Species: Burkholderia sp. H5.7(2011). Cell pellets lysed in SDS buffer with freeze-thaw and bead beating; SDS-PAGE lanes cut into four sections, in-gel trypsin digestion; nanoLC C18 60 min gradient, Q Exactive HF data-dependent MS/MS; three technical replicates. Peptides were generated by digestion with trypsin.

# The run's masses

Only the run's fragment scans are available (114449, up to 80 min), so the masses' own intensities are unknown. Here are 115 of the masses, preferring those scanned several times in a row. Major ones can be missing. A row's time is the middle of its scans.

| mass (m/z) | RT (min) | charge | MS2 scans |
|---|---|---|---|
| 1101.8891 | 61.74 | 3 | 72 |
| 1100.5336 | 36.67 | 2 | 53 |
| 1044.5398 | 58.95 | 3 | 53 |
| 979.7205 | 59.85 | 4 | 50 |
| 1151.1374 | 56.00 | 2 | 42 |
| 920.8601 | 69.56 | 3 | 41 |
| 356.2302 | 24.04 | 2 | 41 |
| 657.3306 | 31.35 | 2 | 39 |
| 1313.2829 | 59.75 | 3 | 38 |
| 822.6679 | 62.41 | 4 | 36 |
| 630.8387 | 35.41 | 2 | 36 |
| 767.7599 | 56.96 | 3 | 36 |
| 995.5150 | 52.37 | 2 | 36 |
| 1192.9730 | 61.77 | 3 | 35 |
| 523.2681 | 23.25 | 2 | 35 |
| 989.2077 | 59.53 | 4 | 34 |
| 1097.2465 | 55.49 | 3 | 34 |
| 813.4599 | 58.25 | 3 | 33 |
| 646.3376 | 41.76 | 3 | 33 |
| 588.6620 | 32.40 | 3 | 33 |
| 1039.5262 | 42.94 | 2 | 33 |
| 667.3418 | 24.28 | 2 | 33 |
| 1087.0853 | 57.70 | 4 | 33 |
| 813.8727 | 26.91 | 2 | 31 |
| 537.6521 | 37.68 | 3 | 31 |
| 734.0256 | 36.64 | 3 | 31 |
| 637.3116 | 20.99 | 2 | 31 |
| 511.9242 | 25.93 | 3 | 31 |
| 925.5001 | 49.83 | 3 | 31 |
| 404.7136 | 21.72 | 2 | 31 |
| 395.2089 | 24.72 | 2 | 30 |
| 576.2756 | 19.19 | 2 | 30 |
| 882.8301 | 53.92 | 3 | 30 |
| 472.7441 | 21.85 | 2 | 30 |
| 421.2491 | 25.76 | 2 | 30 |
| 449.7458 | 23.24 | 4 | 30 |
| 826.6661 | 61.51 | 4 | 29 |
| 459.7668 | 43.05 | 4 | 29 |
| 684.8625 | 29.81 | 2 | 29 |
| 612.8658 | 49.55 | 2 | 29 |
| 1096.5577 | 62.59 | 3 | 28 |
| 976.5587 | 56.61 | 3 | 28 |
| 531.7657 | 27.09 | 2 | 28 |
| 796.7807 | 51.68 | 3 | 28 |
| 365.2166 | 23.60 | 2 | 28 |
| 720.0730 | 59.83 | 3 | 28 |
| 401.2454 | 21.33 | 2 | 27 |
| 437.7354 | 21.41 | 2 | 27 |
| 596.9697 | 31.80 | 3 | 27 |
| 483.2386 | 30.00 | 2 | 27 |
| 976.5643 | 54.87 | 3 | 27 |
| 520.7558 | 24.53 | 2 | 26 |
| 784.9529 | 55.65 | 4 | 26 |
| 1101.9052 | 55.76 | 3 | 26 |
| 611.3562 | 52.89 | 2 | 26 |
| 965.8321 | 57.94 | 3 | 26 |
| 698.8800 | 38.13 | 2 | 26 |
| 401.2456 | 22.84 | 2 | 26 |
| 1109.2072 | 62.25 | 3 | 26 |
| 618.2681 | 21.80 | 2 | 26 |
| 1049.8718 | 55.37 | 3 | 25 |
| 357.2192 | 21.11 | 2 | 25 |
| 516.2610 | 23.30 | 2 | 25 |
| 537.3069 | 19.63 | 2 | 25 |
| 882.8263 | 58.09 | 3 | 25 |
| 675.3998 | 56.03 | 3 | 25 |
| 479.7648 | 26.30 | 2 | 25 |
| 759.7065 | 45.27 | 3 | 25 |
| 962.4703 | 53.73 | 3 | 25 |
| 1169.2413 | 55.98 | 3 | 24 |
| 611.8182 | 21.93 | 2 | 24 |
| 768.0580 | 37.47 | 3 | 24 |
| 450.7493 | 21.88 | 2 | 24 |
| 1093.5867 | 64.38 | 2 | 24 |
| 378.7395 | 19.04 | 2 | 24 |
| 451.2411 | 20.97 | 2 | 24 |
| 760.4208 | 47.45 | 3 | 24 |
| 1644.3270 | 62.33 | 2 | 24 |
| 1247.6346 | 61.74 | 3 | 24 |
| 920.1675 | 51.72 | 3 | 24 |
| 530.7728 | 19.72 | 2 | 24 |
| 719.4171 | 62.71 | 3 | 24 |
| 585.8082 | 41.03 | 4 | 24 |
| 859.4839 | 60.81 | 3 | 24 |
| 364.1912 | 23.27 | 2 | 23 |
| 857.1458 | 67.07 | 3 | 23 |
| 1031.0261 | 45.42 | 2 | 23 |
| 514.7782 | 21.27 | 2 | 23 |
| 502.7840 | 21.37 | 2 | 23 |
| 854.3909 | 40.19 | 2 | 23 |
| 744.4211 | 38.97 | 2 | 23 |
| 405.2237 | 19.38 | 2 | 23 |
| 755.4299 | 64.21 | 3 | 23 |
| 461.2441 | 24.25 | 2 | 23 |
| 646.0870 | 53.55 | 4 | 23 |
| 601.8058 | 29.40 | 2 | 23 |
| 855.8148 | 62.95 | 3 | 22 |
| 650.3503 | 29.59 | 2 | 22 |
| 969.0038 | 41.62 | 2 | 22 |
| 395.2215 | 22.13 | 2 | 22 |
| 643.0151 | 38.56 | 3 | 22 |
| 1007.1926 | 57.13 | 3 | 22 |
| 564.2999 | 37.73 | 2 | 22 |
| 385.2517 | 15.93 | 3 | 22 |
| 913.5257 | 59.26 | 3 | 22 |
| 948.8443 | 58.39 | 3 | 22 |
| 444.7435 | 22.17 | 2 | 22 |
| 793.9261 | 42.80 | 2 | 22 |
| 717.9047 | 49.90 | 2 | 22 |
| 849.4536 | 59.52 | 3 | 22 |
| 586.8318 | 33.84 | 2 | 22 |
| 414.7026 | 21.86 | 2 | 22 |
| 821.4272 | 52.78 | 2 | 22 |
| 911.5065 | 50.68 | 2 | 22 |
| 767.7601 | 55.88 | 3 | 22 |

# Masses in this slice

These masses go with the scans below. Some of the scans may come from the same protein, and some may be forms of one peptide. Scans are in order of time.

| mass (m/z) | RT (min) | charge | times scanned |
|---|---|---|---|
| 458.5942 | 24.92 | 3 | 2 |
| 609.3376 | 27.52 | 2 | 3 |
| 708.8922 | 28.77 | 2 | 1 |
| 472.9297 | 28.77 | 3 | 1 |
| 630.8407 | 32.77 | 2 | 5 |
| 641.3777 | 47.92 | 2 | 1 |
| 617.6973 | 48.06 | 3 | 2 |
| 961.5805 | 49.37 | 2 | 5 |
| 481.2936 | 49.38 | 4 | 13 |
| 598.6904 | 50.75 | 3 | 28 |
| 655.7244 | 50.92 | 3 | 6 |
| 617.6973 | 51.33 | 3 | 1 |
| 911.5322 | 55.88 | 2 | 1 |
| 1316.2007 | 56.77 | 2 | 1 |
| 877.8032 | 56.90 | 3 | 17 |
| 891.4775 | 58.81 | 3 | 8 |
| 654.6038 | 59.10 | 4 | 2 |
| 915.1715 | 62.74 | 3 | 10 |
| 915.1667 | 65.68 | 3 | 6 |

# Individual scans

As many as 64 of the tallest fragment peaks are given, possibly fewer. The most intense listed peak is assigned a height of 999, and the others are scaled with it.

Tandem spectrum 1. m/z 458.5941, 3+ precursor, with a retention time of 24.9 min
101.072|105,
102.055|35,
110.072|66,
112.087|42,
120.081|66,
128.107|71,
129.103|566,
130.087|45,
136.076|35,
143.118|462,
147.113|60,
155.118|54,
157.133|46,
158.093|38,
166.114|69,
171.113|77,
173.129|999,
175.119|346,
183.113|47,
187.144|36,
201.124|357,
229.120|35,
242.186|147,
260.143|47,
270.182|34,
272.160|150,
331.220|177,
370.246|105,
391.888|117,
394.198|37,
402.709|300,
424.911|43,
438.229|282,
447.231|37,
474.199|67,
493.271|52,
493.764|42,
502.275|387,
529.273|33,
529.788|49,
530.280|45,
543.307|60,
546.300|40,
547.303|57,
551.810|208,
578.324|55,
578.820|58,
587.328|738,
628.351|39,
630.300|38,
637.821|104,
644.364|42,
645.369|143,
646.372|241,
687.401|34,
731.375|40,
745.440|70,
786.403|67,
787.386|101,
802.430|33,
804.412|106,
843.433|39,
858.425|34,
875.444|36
Candidates: {"TVAVKAPGFGDRR": 0.99}
Peaks accounted for: a2 (173.129) | y11²⁺ (587.328) | int. VA-CO (143.118) | y9²⁺ (502.275) | b2 (201.124) | y1 (175.119) | y7²⁺ (402.709) | y8²⁺ (438.229) | y10²⁺ (551.810) | y2 (331.220) | b3 (272.160) | y11³⁺ (391.888) | y7 (804.412) | int. AVKA (370.246) | y7-NH3 (787.386) | int. VA (171.113) | y2²⁺ (166.114) | y7-H2O (786.403) | int. PGFGD (474.199) | immonium F (120.081) | y11-NH3²⁺ (578.820) | y11-H2O²⁺ (578.324) | y9-H2O²⁺ (493.271) | b2-H2O (183.113) | y12³⁺ (424.911) | y9-NH3²⁺ (493.764) | immonium R-NH3 (112.087) | y12-NH3²⁺ (628.351) | y1-NH3 (158.093) | int. PGFGDR (630.300) | y7-NH3²⁺ (394.198) | y8 (875.444) | int. VAV (270.182) | y8-NH3 (858.425)

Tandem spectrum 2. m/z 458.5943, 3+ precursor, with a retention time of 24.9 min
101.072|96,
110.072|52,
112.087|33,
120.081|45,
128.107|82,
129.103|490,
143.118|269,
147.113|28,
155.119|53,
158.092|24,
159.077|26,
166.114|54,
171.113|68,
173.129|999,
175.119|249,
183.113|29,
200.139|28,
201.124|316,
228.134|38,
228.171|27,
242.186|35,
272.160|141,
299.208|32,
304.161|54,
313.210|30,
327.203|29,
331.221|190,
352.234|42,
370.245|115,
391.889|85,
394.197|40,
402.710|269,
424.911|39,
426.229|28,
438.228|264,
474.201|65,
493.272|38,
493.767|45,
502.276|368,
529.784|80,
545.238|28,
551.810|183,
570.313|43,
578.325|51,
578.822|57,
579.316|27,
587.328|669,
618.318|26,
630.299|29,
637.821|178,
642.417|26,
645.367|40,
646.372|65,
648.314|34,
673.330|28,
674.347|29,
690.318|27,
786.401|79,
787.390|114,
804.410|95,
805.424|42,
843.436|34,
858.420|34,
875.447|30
The same precursor as scan 1 and at about the same time. The peaks in common include that scan's y7²⁺, y8, y8²⁺, y9²⁺, y10²⁺, y11²⁺, y11³⁺ and y12³⁺.
Candidates: {"TVAVKAPGFGDRR": 0.99}
Peaks accounted for: a2 (173.129) | y11²⁺ (587.328) | y9²⁺ (502.276) | b2 (201.124) | y7²⁺ (402.710) | int. VA-CO (143.118) | y8²⁺ (438.228) | y1 (175.119) | y2 (331.221) | y10²⁺ (551.810) | b3 (272.160) | int. AVKA (370.245) | y7-NH3 (787.390) | y7 (804.410) | y11³⁺ (391.889) | y7-H2O (786.401) | int. VA (171.113) | int. PGFGD (474.201) | y11-H2O²⁺ 13C (578.822) | y2²⁺ (166.114) | y11-H2O²⁺ (578.325) | y9-NH3²⁺ (493.767) | immonium F (120.081) | y7-NH3²⁺ (394.197) | y12³⁺ (424.911) | y9-H2O²⁺ (493.272) | y8-NH3 (858.420) | immonium R-NH3 (112.087) | int. AVK (299.208) | y2-H2O (313.210) | y8 (875.447) | b2-H2O (183.113) | int. PGFGDR (630.299) | int. KA (200.139) | int. VK (228.171) | y1-NH3 (158.092)

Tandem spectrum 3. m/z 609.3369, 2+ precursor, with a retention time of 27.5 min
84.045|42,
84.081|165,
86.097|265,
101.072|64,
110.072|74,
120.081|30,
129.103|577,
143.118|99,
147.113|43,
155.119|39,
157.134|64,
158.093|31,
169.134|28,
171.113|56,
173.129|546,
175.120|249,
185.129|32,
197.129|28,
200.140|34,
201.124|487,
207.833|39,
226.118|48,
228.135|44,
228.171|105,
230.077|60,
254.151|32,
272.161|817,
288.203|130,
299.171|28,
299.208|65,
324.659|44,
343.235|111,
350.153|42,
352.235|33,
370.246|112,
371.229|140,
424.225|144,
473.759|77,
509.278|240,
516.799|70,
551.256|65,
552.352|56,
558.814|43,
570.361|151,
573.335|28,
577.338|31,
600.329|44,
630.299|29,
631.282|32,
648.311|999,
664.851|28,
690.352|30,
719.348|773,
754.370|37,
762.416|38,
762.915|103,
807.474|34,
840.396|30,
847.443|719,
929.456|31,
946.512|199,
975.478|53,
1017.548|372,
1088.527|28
Relative to scan 1, the neutral mass is about 156.10 Da lighter. The peaks in common include scan 1's b2, b3 and y1. Shifted by that mass, divided by the ion's charge: scan 1's y7 to 648.311 (y6 here), y7²⁺ to 324.659 (y6²⁺ here), y8 to 719.348 (y7 here), y9²⁺ to 424.225 (y8²⁺ here), y10²⁺ to 473.759 (y9²⁺ here).
Candidates: {"TVAVKAPGFGDR": 0.99}
Peaks accounted for: y6 (648.311) | b3 (272.161) | y7 (719.348) | y8 (847.443) | a2 (173.129) | b2 (201.124) | y10 (1017.548) | y1 (175.120) | y10²⁺ (509.278) | y9 (946.512) | immonium K-NH3 (84.081) | b6 (570.361) | y8²⁺ (424.225) | b4 (371.229) | int. AVKA (370.246) | a4 (343.235) | int. VK (228.171) | int. VA-CO (143.118) | y9²⁺ (473.759) | int. AVK (299.208) | y5 (551.256) | int. VA (171.113) | b6-H2O (552.352) | int. APG (226.118) | precursor-H2O²⁺ (600.329) | y6²⁺ (324.659) | y11²⁺ (558.814) | int. KA (200.140) | b3-H2O (254.151) | y6-NH3 (631.282) | y1-NH3 (158.093) | immonium F (120.081) | y6-H2O (630.299)

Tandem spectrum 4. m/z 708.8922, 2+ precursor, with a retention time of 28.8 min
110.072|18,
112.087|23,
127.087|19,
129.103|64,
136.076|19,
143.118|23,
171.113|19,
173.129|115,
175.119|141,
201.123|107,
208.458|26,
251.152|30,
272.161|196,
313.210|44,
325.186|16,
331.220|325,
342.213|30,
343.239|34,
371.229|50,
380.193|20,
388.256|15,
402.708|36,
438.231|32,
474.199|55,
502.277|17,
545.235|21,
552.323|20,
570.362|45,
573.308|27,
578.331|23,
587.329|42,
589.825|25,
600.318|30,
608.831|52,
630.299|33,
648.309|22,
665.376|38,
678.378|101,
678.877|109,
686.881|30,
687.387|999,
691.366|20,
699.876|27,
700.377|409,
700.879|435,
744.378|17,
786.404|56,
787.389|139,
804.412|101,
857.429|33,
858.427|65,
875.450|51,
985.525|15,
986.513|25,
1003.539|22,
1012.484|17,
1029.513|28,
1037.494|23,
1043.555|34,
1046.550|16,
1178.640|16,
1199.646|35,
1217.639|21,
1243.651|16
Relative to scan 2, the neutral mass is about 43.01 Da heavier. Shared peaks include scan 2's b2, b3, y1, y2, y7, y7²⁺, y8 and y8²⁺. Moved by the same mass, divided by the ion's charge: that scan's y10²⁺ to 573.308, y11²⁺ to 608.831.
Candidates: {"TVAVK(carb)APGFGDRR": 0.90}
Peaks accounted for: precursor-NH3²⁺ 13C (700.879) | precursor-NH3²⁺ (700.377) | y2 (331.220) | b3 (272.161) | y1 (175.119) | y7-NH3 (787.389) | a2 (173.129) | b2 (201.123) | y7 (804.412) | y8-NH3 (858.427) | y7-H2O (786.404) | int. PGFGD (474.199) | y11²⁺ (608.831) | y8 (875.450) | b4 (371.229) | y2-H2O (313.210) | y7²⁺ (402.708) | int. PGFGDR (630.299) | y8²⁺ (438.231) | y11-NH3²⁺ (600.318) | int. AVK(carb) (342.213) | y9-NH3 (1029.513) | y10²⁺ (573.308) | int. VA-CO (143.118) | immonium R-NH3 (112.087) | int. VA (171.113) | y9 (1046.550)

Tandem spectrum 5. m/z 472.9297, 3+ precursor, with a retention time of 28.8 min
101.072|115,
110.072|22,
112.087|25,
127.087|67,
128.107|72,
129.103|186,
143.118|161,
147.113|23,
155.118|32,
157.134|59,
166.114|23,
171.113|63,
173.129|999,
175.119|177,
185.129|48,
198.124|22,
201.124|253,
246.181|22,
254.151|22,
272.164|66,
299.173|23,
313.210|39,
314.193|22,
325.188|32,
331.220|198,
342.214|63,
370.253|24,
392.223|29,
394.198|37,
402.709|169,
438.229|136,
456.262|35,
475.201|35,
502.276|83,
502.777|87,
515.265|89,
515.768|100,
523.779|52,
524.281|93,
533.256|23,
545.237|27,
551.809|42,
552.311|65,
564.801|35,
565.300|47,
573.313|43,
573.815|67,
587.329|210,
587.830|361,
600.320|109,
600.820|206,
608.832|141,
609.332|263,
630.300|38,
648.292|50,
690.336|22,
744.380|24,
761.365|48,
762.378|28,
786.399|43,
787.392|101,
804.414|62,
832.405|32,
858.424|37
Same neutral mass as scan 4, in a different charge state and at about the same time. The peaks in common include scan 4's b3, y1, y2, y7, y7²⁺, y8²⁺, y10²⁺ and y11²⁺.
Candidates: {"TVAVK(carb)APGFGDRR": 0.90}
Peaks accounted for: a2 (173.129) | b2 (201.124) | y2 (331.220) | y1 (175.119) | y7²⁺ (402.709) | int. VA-CO (143.118) | y11²⁺ (608.832) | y8²⁺ (438.229) | y11-NH3²⁺ (600.320) | y7-NH3 (787.392) | y9-NH3²⁺ 13C (515.768) | y9-NH3²⁺ (515.265) | b3 (272.164) | int. VA (171.113) | int. AVK(carb) (342.214) | y7 (804.414) | y9²⁺ (523.779) | y10-NH3²⁺ 13C (565.300) | y10²⁺ (573.313) | y7-H2O (786.399) | y2-H2O (313.210) | int. PGFGDR (630.300) | y7-NH3²⁺ (394.198) | y8-NH3 (858.424) | y10-NH3²⁺ (564.801) | immonium R-NH3 (112.087) | y2²⁺ (166.114) | y6-NH3 (690.336) | b3-H2O (254.151) | y2-NH3 (314.193)

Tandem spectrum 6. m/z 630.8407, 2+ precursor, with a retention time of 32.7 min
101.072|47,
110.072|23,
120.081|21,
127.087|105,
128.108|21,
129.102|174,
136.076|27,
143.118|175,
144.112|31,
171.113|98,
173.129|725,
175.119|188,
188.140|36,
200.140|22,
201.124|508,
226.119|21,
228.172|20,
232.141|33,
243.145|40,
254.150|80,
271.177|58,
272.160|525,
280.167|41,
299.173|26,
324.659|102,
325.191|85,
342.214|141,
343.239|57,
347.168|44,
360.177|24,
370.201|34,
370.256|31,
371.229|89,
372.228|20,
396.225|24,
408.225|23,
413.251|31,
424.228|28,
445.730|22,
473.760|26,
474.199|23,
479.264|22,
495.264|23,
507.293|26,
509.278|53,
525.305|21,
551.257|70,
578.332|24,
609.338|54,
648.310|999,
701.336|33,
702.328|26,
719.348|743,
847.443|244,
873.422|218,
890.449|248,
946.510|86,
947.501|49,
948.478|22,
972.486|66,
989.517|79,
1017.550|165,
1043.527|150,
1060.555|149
Compared with scan 3, this peptide measures about 43.01 Da heavier. The peaks in common include that scan's b2, b3, b4, y1, y5, y6, y6²⁺ and y7. Moved by the same mass, divided by the ion's charge: that scan's y8 to 890.449, y8²⁺ to 445.730, y9 to 989.517, y9²⁺ to 495.264, y10 to 1060.555.
Candidates: {"TVAVK(carb)APGFGDR": 0.90}
Peaks accounted for: y6 (648.310) | y7 (719.348) | a2 (173.129) | b3 (272.160) | b2 (201.124) | y8 (890.449) | y8-NH3 (873.422) | y1 (175.119) | int. VA-CO (143.118) | y10-NH3 (1043.527) | y10 (1060.555) | int. AVK(carb) (342.214) | y6²⁺ (324.659) | int. VA (171.113) | b4 (371.229) | b3-H2O (254.150) | y9 (989.517) | y5 (551.257) | y9-NH3 (972.486) | int. VK(carb) (271.177) | y3 (347.168) | int. K(carb)A (243.145) | y7-H2O (701.336) | int. AVK(carb)A (413.251) | y7-NH3 (702.328) | y7²⁺ (360.177) | y9²⁺ (495.264) | int. PGFGD (474.199) | y8²⁺ (445.730) | int. APG (226.119) | b5-NH3 (525.305) | immonium F (120.081)

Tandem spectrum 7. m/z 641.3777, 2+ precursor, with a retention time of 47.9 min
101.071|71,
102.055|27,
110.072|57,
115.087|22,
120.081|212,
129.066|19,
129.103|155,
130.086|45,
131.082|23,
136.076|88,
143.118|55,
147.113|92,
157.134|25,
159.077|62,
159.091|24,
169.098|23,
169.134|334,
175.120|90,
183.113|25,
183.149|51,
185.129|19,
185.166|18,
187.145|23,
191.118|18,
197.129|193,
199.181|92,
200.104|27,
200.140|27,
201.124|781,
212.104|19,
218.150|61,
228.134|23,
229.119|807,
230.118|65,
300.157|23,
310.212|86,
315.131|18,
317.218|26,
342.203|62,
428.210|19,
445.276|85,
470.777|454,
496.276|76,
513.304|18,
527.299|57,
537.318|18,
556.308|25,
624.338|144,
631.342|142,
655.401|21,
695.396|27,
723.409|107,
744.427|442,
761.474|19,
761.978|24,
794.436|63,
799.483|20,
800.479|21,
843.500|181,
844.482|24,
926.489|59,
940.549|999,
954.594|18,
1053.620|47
Candidates: {"DLLPVLE(cam)QVAK": 0.90}
Peaks accounted for: y8 (940.549) | b2 (229.119) | a2 (201.124) | y8²⁺ (470.777) | y6 (744.427) | int. PV-CO (169.134) | int. PV (197.129) | y7 (843.500) | y1-H2O (129.103) | int. PVLE(cam)Q (624.338) | y5 (631.342) | int. PVLE(cam)QV (723.409) | y1 (147.113) | int. LPV (310.212) | y4 (445.276) | int. PVLE(cam) (496.276) | immonium Q (101.071) | b3 (342.203) | y2 (218.150) | y1-NH3 (130.086) | y2-H2O (200.140) | y3 (317.218) | int. QV (228.134) | int. LE(cam) (300.157) | int. E(cam)Q (315.131)

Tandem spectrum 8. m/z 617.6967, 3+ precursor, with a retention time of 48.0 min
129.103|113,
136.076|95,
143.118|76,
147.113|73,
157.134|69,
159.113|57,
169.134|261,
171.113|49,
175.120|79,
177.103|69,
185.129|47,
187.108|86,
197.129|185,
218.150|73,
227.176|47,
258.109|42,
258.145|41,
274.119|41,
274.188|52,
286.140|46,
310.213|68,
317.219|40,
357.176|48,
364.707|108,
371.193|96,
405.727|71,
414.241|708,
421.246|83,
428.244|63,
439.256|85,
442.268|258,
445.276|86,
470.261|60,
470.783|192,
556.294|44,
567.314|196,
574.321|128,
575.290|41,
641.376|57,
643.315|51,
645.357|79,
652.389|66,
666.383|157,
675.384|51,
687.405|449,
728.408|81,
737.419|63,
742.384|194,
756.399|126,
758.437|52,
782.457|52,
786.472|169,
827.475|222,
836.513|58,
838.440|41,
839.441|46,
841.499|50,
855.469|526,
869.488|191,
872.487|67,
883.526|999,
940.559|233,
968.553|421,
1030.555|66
Relative to scan 7, this peptide measures about 569.33 Da heavier. Recurring here: that scan's y1, y2, y3 and y4.
Candidates: {"VSNIRD(cam)LLPVLEQVAK": 0.75, "(cam)-VSNIRDLLPVLEQVAK": 0.10, "anything else": 0.15}
Positional isomers that this scan does not fully resolve.
Fragments explained for the leading candidate: y8 (883.526) | b7 (855.469) | y6 (687.405) | b8 (968.553) | int. PV-CO (169.134) | y8²⁺ (442.268) | a8 (940.559) | a7 (827.475) | int. PVLEQ (567.314) | b6 (742.384) | int. PV (197.129) | y7 (786.472) | int. PVLEQV (666.383) | y5 (574.321) | y1-H2O (129.103) | int. LEQ (371.193) | b2 (187.108) | y4 (445.276) | int. PVLE (439.256) | int. VA-CO (143.118) | y2 (218.150) | y1 (147.113) | int. LPV (310.213) | b7²⁺ (428.244) | int. VLEQ (470.261) | y3²⁺ (159.113) | y11²⁺ (641.376) | int. VA (171.113) | int. EQV (357.176) | int. LL (227.176) | int. D(cam)L (286.140) | int. EQ (258.109) | int. D(cam)L-CO (258.145) | b7-NH3 (838.440) | y3 (317.219)

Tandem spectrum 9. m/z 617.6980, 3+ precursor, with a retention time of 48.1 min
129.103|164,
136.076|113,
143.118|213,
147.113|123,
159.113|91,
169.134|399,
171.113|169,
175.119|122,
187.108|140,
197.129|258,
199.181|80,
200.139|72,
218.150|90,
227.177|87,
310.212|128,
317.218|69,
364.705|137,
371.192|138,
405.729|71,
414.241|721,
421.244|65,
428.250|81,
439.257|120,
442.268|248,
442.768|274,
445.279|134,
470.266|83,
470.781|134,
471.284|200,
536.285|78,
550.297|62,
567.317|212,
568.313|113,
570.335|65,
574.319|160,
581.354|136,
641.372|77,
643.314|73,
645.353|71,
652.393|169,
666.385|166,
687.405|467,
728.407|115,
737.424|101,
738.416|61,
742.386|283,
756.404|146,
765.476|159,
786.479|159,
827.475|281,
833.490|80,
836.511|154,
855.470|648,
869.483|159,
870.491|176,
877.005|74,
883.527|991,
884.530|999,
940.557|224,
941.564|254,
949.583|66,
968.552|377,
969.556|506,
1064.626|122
Against scan 7, this peptide measures about 569.33 Da heavier. Recurring here: that scan's y1, y2, y3 and y4.
Candidates: {"VSNIRD(cam)LLPVLEQVAK": 0.85, "anything else": 0.15}
Peaks accounted for: y8 13C (884.530) | y8 (883.527) | b4 (414.241) | b7 (855.470) | y6 (687.405) | b8 (968.552) | b6 (742.386) | a7 (827.475) | y8²⁺ 13C (442.768) | a8 13C (941.564) | y8²⁺ (442.268) | a8 (940.557) | int. PVLEQ (567.317) | int. PVLEQV (666.385) | y1-H2O (129.103) | y5 (574.319) | y7 (786.479) | b2 (187.108) | int. LEQ (371.192) | y4 (445.279) | int. LPV (310.212) | y1 (147.113) | int. PVLE (439.257) | y3²⁺ (159.113) | y2 (218.150) | int. VLEQ (470.266) | y4-NH3 (428.250) | y11²⁺ (641.372) | y2-H2O (200.139) | y3 (317.218) | b5 (570.335)

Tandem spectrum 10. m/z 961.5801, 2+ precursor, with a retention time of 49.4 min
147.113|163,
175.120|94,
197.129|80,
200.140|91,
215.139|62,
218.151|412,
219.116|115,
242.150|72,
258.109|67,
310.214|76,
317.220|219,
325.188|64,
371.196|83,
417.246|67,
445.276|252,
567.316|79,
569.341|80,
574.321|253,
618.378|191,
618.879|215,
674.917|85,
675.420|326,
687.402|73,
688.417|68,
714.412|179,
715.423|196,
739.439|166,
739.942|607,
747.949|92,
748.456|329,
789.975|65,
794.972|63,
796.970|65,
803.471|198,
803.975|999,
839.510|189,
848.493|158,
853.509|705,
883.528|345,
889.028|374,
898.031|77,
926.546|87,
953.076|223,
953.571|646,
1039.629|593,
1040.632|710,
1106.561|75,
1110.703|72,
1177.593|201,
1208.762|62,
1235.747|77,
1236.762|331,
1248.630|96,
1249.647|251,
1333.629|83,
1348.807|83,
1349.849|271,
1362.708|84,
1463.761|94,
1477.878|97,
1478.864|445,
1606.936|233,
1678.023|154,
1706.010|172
Against scan 9, the neutral mass is about 71.07 Da heavier. Recurring here: that scan's y1, y2, y3, y4, y5, y6 and y8. Moved by the same mass: scan 9's b7 to 926.546 (b8 here), b8 to 1039.629 (b9 here).
Candidates: {"KVSNIRDLLPVLEQVAK": 0.99}
Peaks accounted for: b9 13C (1040.632) | b9 (1039.629) | y2 (218.151) | y16-NH3²⁺ (889.028) | y8 (883.528) | y5 (574.321) | y4 (445.276) | precursor-NH3²⁺ (953.076) | y3 (317.220) | b11²⁺ 13C (618.879) | b14²⁺ (803.471) | b11²⁺ (618.378) | b13²⁺ (739.439) | y1 (147.113) | b13 (1477.878) | y2-H2O (200.140) | b8 (926.546) | b12²⁺ (674.917) | int. LEQ (371.196) | int. PVLEQ (567.316) | b11 (1235.747) | int. LPV (310.214) | y6 (687.402)

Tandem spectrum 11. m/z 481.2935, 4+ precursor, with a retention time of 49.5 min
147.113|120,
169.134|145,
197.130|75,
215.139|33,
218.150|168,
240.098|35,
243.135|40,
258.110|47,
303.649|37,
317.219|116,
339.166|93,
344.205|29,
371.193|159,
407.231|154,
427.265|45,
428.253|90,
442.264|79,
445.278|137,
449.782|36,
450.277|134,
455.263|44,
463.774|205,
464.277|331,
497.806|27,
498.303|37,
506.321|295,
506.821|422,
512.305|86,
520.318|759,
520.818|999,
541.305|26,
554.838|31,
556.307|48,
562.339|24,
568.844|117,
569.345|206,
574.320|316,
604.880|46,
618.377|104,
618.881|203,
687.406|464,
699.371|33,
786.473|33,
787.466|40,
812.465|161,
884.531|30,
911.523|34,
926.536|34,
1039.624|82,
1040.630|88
The same neutral mass as scan 10, at another charge and at about the same time. Recurring here: scan 10's b9, b11²⁺, y1, y2, y3, y4, y5 and y6.
Candidates: {"KVSNIRDLLPVLEQVAK": 0.99}
Peaks accounted for: b9²⁺ (520.318) | y6 (687.406) | y5 (574.320) | b8²⁺ (463.774) | y2 (218.150) | int. LEQ (371.193) | b7²⁺ (407.231) | int. PV-CO (169.134) | y4 (445.278) | b12³⁺ (450.277) | y1 (147.113) | b10²⁺ (568.844) | y3 (317.219) | b11²⁺ (618.377) | y4-NH3 (428.253) | b9 13C (1040.630) | b9 (1039.624) | y8²⁺ (442.264) | int. PV (197.130) | y5-H2O (556.307) | int. EQ (258.110) | y4-H2O (427.265) | b8-NH3²⁺ (455.263) | int. LE (243.135) | int. IRDL (498.303) | int. EQ-H2O (240.098) | b8 (926.536) | y7 (786.473) | int. LE-CO (215.139) | y6²⁺ (344.205)

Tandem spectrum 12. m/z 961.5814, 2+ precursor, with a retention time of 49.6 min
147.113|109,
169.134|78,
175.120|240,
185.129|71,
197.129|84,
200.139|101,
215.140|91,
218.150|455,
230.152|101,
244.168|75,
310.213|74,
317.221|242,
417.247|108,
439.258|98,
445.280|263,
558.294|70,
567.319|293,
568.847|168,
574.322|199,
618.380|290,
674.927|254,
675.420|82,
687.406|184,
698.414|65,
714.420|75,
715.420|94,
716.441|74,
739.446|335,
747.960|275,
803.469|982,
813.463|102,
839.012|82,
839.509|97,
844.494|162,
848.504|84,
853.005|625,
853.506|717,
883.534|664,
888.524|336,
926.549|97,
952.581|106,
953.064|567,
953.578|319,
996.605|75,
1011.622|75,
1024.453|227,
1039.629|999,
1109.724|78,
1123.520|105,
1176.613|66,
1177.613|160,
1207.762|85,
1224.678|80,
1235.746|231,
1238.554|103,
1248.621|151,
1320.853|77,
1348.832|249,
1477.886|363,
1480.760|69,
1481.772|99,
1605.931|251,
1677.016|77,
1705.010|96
The same precursor as scan 10 and at about the same time. Recurring here: that scan's b14²⁺, y1, y2, y3, y4, y5, y6 and y8.
Candidates: {"KVSNIRDLLPVLEQVAK": 0.99}
Peaks accounted for: b9 (1039.629) | b14²⁺ (803.469) | b15²⁺ 13C (853.506) | y8 (883.534) | b15²⁺ (853.005) | precursor-NH3²⁺ (953.064) | y2 (218.150) | b13 (1477.886) | b16²⁺ (888.524) | b13²⁺ (739.446) | int. PVLEQ (567.319) | b11²⁺ (618.380) | y4 (445.280) | b12²⁺ (674.927) | b14 (1605.931) | b12 (1348.832) | y3 (317.221) | b11 (1235.746) | y5 (574.322) | y6 (687.406) | b10²⁺ (568.847) | b15-NH3²⁺ (844.494) | y1 (147.113) | precursor-H2O²⁺ (952.581) | b7 (813.463) | y2-H2O (200.139) | int. DLLP (439.258) | b8 (926.549) | b15 (1705.010) | a11 (1207.762) | int. PV (197.129) | int. PV-CO (169.134) | a15 (1677.016) | y9 (996.605) | int. LPV (310.213)

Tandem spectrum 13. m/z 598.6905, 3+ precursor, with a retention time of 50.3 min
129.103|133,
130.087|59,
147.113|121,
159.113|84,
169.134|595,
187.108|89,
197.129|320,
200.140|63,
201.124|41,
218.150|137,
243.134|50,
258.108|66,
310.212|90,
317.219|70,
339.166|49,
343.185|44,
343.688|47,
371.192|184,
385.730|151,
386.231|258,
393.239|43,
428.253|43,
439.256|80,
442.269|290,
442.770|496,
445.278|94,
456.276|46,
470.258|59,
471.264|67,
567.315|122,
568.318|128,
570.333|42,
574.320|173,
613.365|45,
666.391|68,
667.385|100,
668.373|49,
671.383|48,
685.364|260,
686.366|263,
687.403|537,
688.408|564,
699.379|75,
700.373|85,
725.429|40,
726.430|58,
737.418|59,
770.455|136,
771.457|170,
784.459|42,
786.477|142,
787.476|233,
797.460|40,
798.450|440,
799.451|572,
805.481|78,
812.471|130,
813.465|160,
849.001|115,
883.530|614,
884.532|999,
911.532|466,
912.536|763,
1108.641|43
Relative to scan 9, the neutral mass is about 57.02 Da lighter. Shared peaks include that scan's y3, y3²⁺, y4, y5, y6, y7, y8 and y8²⁺. Shifted by that mass: that scan's b6 to 685.364, b7 to 798.450, b8 to 911.532.
Candidates: {"VSNIRDLLPVLEQVAK": 0.99}
Peaks accounted for: y8 (883.530) | y6 (687.403) | b8 (911.532) | b7 (798.450) | y8²⁺ (442.269) | b6 (685.364) | int. LEQ (371.192) | y5 (574.320) | y7 (786.477) | y2 (218.150) | a7 (770.455) | y1-H2O (129.103) | int. PVLEQ (567.315) | y1 (147.113) | y4 (445.278) | int. LPV (310.212) | b2 (187.108) | y3²⁺ (159.113) | int. DLLP (439.256) | y3 (317.219) | b12-H2O²⁺ (666.391) | y2-H2O (200.140) | int. VLEQ (470.258) | y1-NH3 (130.087) | b8²⁺ (456.276) | b6²⁺ (343.185) | y4-NH3 (428.253) | b5 (570.333) | y2-NH3 (201.124)

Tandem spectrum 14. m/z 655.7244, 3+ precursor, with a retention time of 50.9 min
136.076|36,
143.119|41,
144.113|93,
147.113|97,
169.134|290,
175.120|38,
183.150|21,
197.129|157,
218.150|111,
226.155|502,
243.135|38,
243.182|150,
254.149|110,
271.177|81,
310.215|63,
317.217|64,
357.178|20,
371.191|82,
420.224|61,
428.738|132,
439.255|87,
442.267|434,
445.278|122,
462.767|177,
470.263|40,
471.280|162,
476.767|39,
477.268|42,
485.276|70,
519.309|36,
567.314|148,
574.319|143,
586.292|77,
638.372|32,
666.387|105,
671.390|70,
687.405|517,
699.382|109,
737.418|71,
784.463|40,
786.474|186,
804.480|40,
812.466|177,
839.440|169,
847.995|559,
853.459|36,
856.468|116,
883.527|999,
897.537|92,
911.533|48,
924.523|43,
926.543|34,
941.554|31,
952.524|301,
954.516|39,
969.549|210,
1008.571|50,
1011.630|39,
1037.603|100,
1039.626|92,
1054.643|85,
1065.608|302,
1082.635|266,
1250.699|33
Compared with scan 12, this peptide measures about 43.00 Da heavier. Recurring here: that scan's y1, y2, y3, y4, y5, y6 and y8. Shifted by that mass: that scan's b7 to 856.468, b8 to 969.549, b9 to 1082.635.
Candidates: {"K(carb)VSNIRDLLPVLEQVAK": 0.50, "(carb)-KVSNIRDLLPVLEQVAK": 0.40}
Positional isomers that this scan does not fully resolve.
Fragments explained for the leading candidate: y8 (883.527) | y15²⁺ (847.995) | y6 (687.405) | y8²⁺ (442.267) | b9-NH3 (1065.608) | b8-NH3 (952.524) | int. PV-CO (169.134) | b9 (1082.635) | b8 (969.549) | y7 (786.474) | b7-NH3 (839.440) | int. PV (197.129) | a2 (243.182) | int. PVLEQ (567.314) | y5 (574.319) | b7²⁺ (428.738) | y4 (445.278) | b7 (856.468) | y2 (218.150) | b2-NH3 (254.149) | int. PVLEQV (666.387) | y1 (147.113) | a1 (144.113) | y16²⁺ (897.537) | int. DLLP (439.255) | a9 (1054.643) | int. LEQ (371.191) | b2 (271.177) | b8²⁺ (485.276) | y3 (317.217) | int. LPV (310.215) | b7-NH3²⁺ (420.224) | b8-NH3²⁺ 13C (477.268) | int. VLEQ (470.263) | y14²⁺ (804.480) | b8-NH3²⁺ (476.767) | int. LE (243.135) | a8 (941.554) | int. EQV (357.178)

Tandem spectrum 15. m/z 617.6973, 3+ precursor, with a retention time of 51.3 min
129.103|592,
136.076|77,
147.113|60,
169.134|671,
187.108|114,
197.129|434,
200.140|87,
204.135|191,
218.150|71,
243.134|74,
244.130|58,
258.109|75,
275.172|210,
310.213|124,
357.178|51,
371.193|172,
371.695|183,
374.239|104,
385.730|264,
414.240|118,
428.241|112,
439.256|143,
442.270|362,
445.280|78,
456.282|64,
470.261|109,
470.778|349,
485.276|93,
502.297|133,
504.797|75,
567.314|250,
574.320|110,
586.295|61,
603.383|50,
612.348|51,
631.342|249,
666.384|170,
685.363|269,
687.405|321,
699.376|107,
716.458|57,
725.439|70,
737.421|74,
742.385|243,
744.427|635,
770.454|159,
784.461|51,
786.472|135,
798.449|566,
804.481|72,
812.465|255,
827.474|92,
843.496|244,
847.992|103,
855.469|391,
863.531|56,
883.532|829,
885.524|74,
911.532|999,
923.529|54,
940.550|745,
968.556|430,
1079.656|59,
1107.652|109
Candidates: {"VSNIRDLLPVLE(cam)QVAK": 0.15, "VSNIRDLLPVLEQVAK(cam)": 0.10, "(cam)-VSNIRDLLPVLEQVAK": 0.10, "anything else": 0.65}
Positional isomers that this scan does not fully resolve.
Fragments explained for the leading candidate: b8 (911.532) | a8 (883.532) | y8 (940.550) | y6 (744.427) | y1-H2O (129.103) | b7 (798.449) | y8²⁺ (470.778) | b6 (685.363) | y5 (631.342) | y7 (843.496) | a7 (770.454) | int. DLLP (439.256) | int. LPV (310.213) | b4 (414.240) | b2 (187.108) | b10 (1107.652) | y2-H2O (200.140) | y4 (445.280) | b9²⁺ (504.797) | y2 (218.150) | y1 (147.113) | a10 (1079.656) | y8-NH3 (923.529)

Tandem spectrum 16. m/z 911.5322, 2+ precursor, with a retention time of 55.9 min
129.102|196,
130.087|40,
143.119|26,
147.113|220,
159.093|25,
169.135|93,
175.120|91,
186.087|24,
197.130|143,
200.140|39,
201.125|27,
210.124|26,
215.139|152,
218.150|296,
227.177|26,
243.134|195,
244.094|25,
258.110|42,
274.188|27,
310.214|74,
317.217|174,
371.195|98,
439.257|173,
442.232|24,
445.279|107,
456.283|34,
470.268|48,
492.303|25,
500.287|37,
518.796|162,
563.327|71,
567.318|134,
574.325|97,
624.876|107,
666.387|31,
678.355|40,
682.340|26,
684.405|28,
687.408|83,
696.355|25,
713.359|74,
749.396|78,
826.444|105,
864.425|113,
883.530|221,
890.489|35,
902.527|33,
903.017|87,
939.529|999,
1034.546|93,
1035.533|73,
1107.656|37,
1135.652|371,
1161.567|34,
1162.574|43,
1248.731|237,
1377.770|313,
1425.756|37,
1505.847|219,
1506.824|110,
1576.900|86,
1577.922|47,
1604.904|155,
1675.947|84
Candidates: {"VS(fo)NIRDLLPVLEQVAK": 0.45, "(fo)-VSNIRDLLPVLEQVAK": 0.40, "anything else": 0.15}
Positional isomers that this scan does not fully resolve.
Fragments explained for the leading candidate: b8 (939.529) | b10 (1135.652) | b12 (1377.770) | y2 (218.150) | b11 (1248.731) | y8 (883.530) | y1 (147.113) | b13 (1505.847) | y1-H2O (129.102) | int. LE (243.134) | y3 (317.217) | int. DLLP (439.257) | b9²⁺ (518.796) | b14 (1604.904) | int. LE-CO (215.139) | int. PV (197.130) | int. PVLEQ (567.318) | y4 (445.279) | b11²⁺ (624.876) | b7 (826.444) | int. LEQ (371.195) | y5 (574.325) | int. PV-CO (169.135) | precursor-NH3²⁺ (903.017) | b15 (1675.947) | y6 (687.408) | int. LPV (310.214) | b6 (713.359) | b8²⁺ (470.268) | int. EQ (258.110) | y1-NH3 (130.087) | y2-H2O (200.140) | a10 (1107.656) | precursor-H2O²⁺ (902.527) | int. PVLEQV (666.387) | y2-NH3 (201.125) | int. LL (227.177) | b4 (442.232)

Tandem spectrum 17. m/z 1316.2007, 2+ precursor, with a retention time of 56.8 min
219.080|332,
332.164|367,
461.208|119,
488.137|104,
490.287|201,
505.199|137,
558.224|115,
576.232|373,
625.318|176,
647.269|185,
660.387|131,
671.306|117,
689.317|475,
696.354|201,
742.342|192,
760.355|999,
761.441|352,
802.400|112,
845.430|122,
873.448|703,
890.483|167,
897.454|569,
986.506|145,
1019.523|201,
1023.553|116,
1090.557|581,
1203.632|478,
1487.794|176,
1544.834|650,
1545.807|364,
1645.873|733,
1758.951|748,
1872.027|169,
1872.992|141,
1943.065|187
Candidates: {"AM(ox)LEDIAILTGGQVIAEETGLTLEK": 0.99}
Peaks accounted for: b7 (760.355) | y17 (1758.951) | y16 (1645.873) | b8 (873.448) | y15 (1544.834) | y10 (1090.557) | y11 (1203.632) | b6 (689.317) | b5 (576.232) | b3 (332.164) | y7 (761.441) | b2 (219.080) | y4 (490.287) | y9 (1019.523) | b7-CH4SO (696.354) | b7-H2O (742.342) | y19 (1943.065) | y14 (1487.794) | b6-CH4SO (625.318) | y18 (1872.027) | y8 (890.483) | b9 (986.506) | int. M(ox)LED (505.199) | y6 (660.387) | b4 (461.208) | b6-H2O (671.306) | b5-H2O (558.224)

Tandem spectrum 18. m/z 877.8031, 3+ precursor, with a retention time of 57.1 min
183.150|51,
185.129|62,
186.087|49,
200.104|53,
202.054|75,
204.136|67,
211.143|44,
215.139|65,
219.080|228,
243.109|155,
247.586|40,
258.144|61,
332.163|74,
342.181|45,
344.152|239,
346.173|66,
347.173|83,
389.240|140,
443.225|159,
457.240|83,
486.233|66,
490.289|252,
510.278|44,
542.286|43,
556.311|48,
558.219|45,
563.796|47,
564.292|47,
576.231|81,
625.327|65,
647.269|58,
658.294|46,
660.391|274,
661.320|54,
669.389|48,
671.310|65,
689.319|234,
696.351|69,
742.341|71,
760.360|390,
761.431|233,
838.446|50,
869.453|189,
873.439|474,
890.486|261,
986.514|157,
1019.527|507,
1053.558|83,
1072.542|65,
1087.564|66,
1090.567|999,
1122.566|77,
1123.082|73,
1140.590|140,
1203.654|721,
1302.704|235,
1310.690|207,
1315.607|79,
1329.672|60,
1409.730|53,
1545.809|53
Same neutral mass as scan 17, in a different charge state and at about the same time. The peaks in common include that scan's b9, y4, y6, y7, y8, y9, y10 and y11.
Candidates: {"AM(ox)LEDIAILTGGQVIAEETGLTLEK": 0.99}
Peaks accounted for: y10 (1090.567) | y11 (1203.654) | y9 (1019.527) | b8 (873.439) | b7 (760.360) | y6 (660.391) | y8 (890.486) | y4 (490.289) | y12 (1302.704) | b6 (689.319) | y7 (761.431) | b2 (219.080) | b9 (986.514) | int. GGQ (243.109) | y3 (389.240) | b5 (576.231) | b3 (332.163) | b7-H2O (742.341) | b10 (1087.564) | int. LT (215.139) | b6-H2O (671.310) | y10-H2O (1072.542) | int. IA (185.129) | y2-H2O (258.144) | b13 (1329.672) | a6 (661.320) | int. GQ (186.087) | b5-H2O (558.219)

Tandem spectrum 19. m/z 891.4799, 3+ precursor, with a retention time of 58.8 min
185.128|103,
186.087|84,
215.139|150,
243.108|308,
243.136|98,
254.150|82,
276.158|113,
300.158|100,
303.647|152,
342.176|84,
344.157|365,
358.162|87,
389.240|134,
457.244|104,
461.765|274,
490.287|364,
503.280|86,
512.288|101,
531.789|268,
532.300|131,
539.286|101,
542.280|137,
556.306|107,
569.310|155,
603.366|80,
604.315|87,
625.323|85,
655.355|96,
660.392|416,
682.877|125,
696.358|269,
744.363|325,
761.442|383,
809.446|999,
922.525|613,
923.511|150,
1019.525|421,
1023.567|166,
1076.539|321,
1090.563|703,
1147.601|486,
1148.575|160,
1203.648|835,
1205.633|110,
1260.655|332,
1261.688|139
Candidates: none found

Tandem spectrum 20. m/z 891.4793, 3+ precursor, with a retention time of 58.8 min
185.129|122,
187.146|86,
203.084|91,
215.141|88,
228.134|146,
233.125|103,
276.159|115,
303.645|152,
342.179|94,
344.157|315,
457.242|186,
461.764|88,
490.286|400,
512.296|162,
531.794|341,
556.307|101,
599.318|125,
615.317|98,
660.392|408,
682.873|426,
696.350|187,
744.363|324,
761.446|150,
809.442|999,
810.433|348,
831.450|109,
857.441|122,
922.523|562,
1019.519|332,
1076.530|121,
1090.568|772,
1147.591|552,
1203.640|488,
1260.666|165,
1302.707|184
Candidates: unknown

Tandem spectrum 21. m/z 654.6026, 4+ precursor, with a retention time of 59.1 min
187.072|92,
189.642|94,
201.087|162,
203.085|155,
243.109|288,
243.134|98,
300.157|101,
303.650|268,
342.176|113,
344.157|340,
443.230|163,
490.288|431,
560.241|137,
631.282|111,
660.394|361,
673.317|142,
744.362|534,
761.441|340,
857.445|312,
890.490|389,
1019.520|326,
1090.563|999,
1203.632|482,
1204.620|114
Relative to scan 17, the neutral mass is about 16.01 Da lighter. The peaks in common include that scan's y4, y6, y7, y8, y9 and y10. Shifted by that mass: scan 17's b6 to 673.317, b7 to 744.362, b8 to 857.445.
Candidates: {"AMLEDIAILTGGQVIAEETGLTLEK": 0.99}
Peaks accounted for: y10 (1090.563) | b7 (744.362) | y4 (490.288) | y8 (890.490) | y6 (660.394) | int. TGGQ (344.157) | y7 (761.441) | y9 (1019.520) | b8 (857.445) | int. GGQ (243.109) | int. AE (201.087) | b2 (203.085) | b6 (673.317) | b5 (560.241) | int. GGQV (342.176) | int. DIA (300.157) | int. LE (243.134)

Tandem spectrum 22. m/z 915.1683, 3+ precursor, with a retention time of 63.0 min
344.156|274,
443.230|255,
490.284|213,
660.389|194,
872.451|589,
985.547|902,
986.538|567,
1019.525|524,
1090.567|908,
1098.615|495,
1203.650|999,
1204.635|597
Compared with scan 21, the neutral mass is about 128.10 Da heavier. The peaks in common include scan 21's y4, y6, y9 and y10. Moved by the same mass: scan 21's b7 to 872.451 (b8 here), b8 to 985.547 (b9 here).
Candidates: {"KAMLEDIAILTGGQVIAEETGLTLEK": 0.90}
Peaks accounted for: y11 (1203.650) | y10 (1090.567) | b9 (985.547) | b8 (872.451) | y9 (1019.525) | b10 (1098.615) | int. TGGQ (344.156) | y4 (490.284) | y6 (660.389)

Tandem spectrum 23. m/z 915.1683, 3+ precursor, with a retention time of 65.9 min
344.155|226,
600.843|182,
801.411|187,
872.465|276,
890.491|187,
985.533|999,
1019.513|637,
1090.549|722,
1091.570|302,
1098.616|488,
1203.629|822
Same precursor as scan 22, but 3 min later. The peaks in common include that scan's b8, b9, b10, y9, y10 and y11.
Candidates: {"KAMLEDIAILTGGQVIAEETGLTLEK": 0.90}
Peaks accounted for: b9 (985.533) | y11 (1203.629) | y10 (1090.549) | y9 (1019.513) | b10 (1098.616) | b8 (872.465) | int. TGGQ (344.155) | b7 (801.411) | y8 (890.491)

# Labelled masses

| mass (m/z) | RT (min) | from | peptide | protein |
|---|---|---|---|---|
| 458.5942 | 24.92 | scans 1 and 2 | TVAVKAPGFGDRR | groEL |
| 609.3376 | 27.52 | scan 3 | TVAVKAPGFGDR | groEL |
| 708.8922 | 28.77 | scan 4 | TVAVK(carb)APGFGDRR | groEL |
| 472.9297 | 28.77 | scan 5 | TVAVK(carb)APGFGDRR | groEL |
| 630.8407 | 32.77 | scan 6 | TVAVK(carb)APGFGDR | groEL |
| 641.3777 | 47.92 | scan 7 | DLLPVLE(cam)QVAK | groEL |
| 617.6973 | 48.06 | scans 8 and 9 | VSNIRD(cam)LLPVLEQVAK | groEL |
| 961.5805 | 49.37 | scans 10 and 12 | KVSNIRDLLPVLEQVAK | groEL |
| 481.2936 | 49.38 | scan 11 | KVSNIRDLLPVLEQVAK | groEL |
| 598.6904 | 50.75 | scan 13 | VSNIRDLLPVLEQVAK | groEL |
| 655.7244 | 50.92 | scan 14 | K(carb)VSNIRDLLPVLEQVAK (site uncertain) | groEL |
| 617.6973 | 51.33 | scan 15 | VSNIRDLLPVLE(cam)QVAK (only a guess) | groEL, if the peptide is right |
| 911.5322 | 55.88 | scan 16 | VS(fo)NIRDLLPVLEQVAK (only a guess) | groEL, if the peptide is right |
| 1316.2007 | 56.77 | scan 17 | AM(ox)LEDIAILTGGQVIAEETGLTLEK | groEL |
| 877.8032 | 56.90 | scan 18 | AM(ox)LEDIAILTGGQVIAEETGLTLEK | groEL |
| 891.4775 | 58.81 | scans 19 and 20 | no label | - |
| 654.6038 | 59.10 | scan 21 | AMLEDIAILTGGQVIAEETGLTLEK | groEL |
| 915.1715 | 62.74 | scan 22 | KAMLEDIAILTGGQVIAEETGLTLEK | groEL |
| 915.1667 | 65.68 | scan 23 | KAMLEDIAILTGGQVIAEETGLTLEK | groEL |

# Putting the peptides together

- Scans 1, 2, 3, 4, 5, 6, 7, 8, 9, 10, 11, 12, 13, 14, 17, 18, 21, 22 and 23: 7 peptides of Chaperonin GroEL (groEL, Q9ZFE0, Burkholderia cepacia). These scans cover residues 226-242 and 273-311 of its 546 residues. Scans 15 and 16 may belong here too.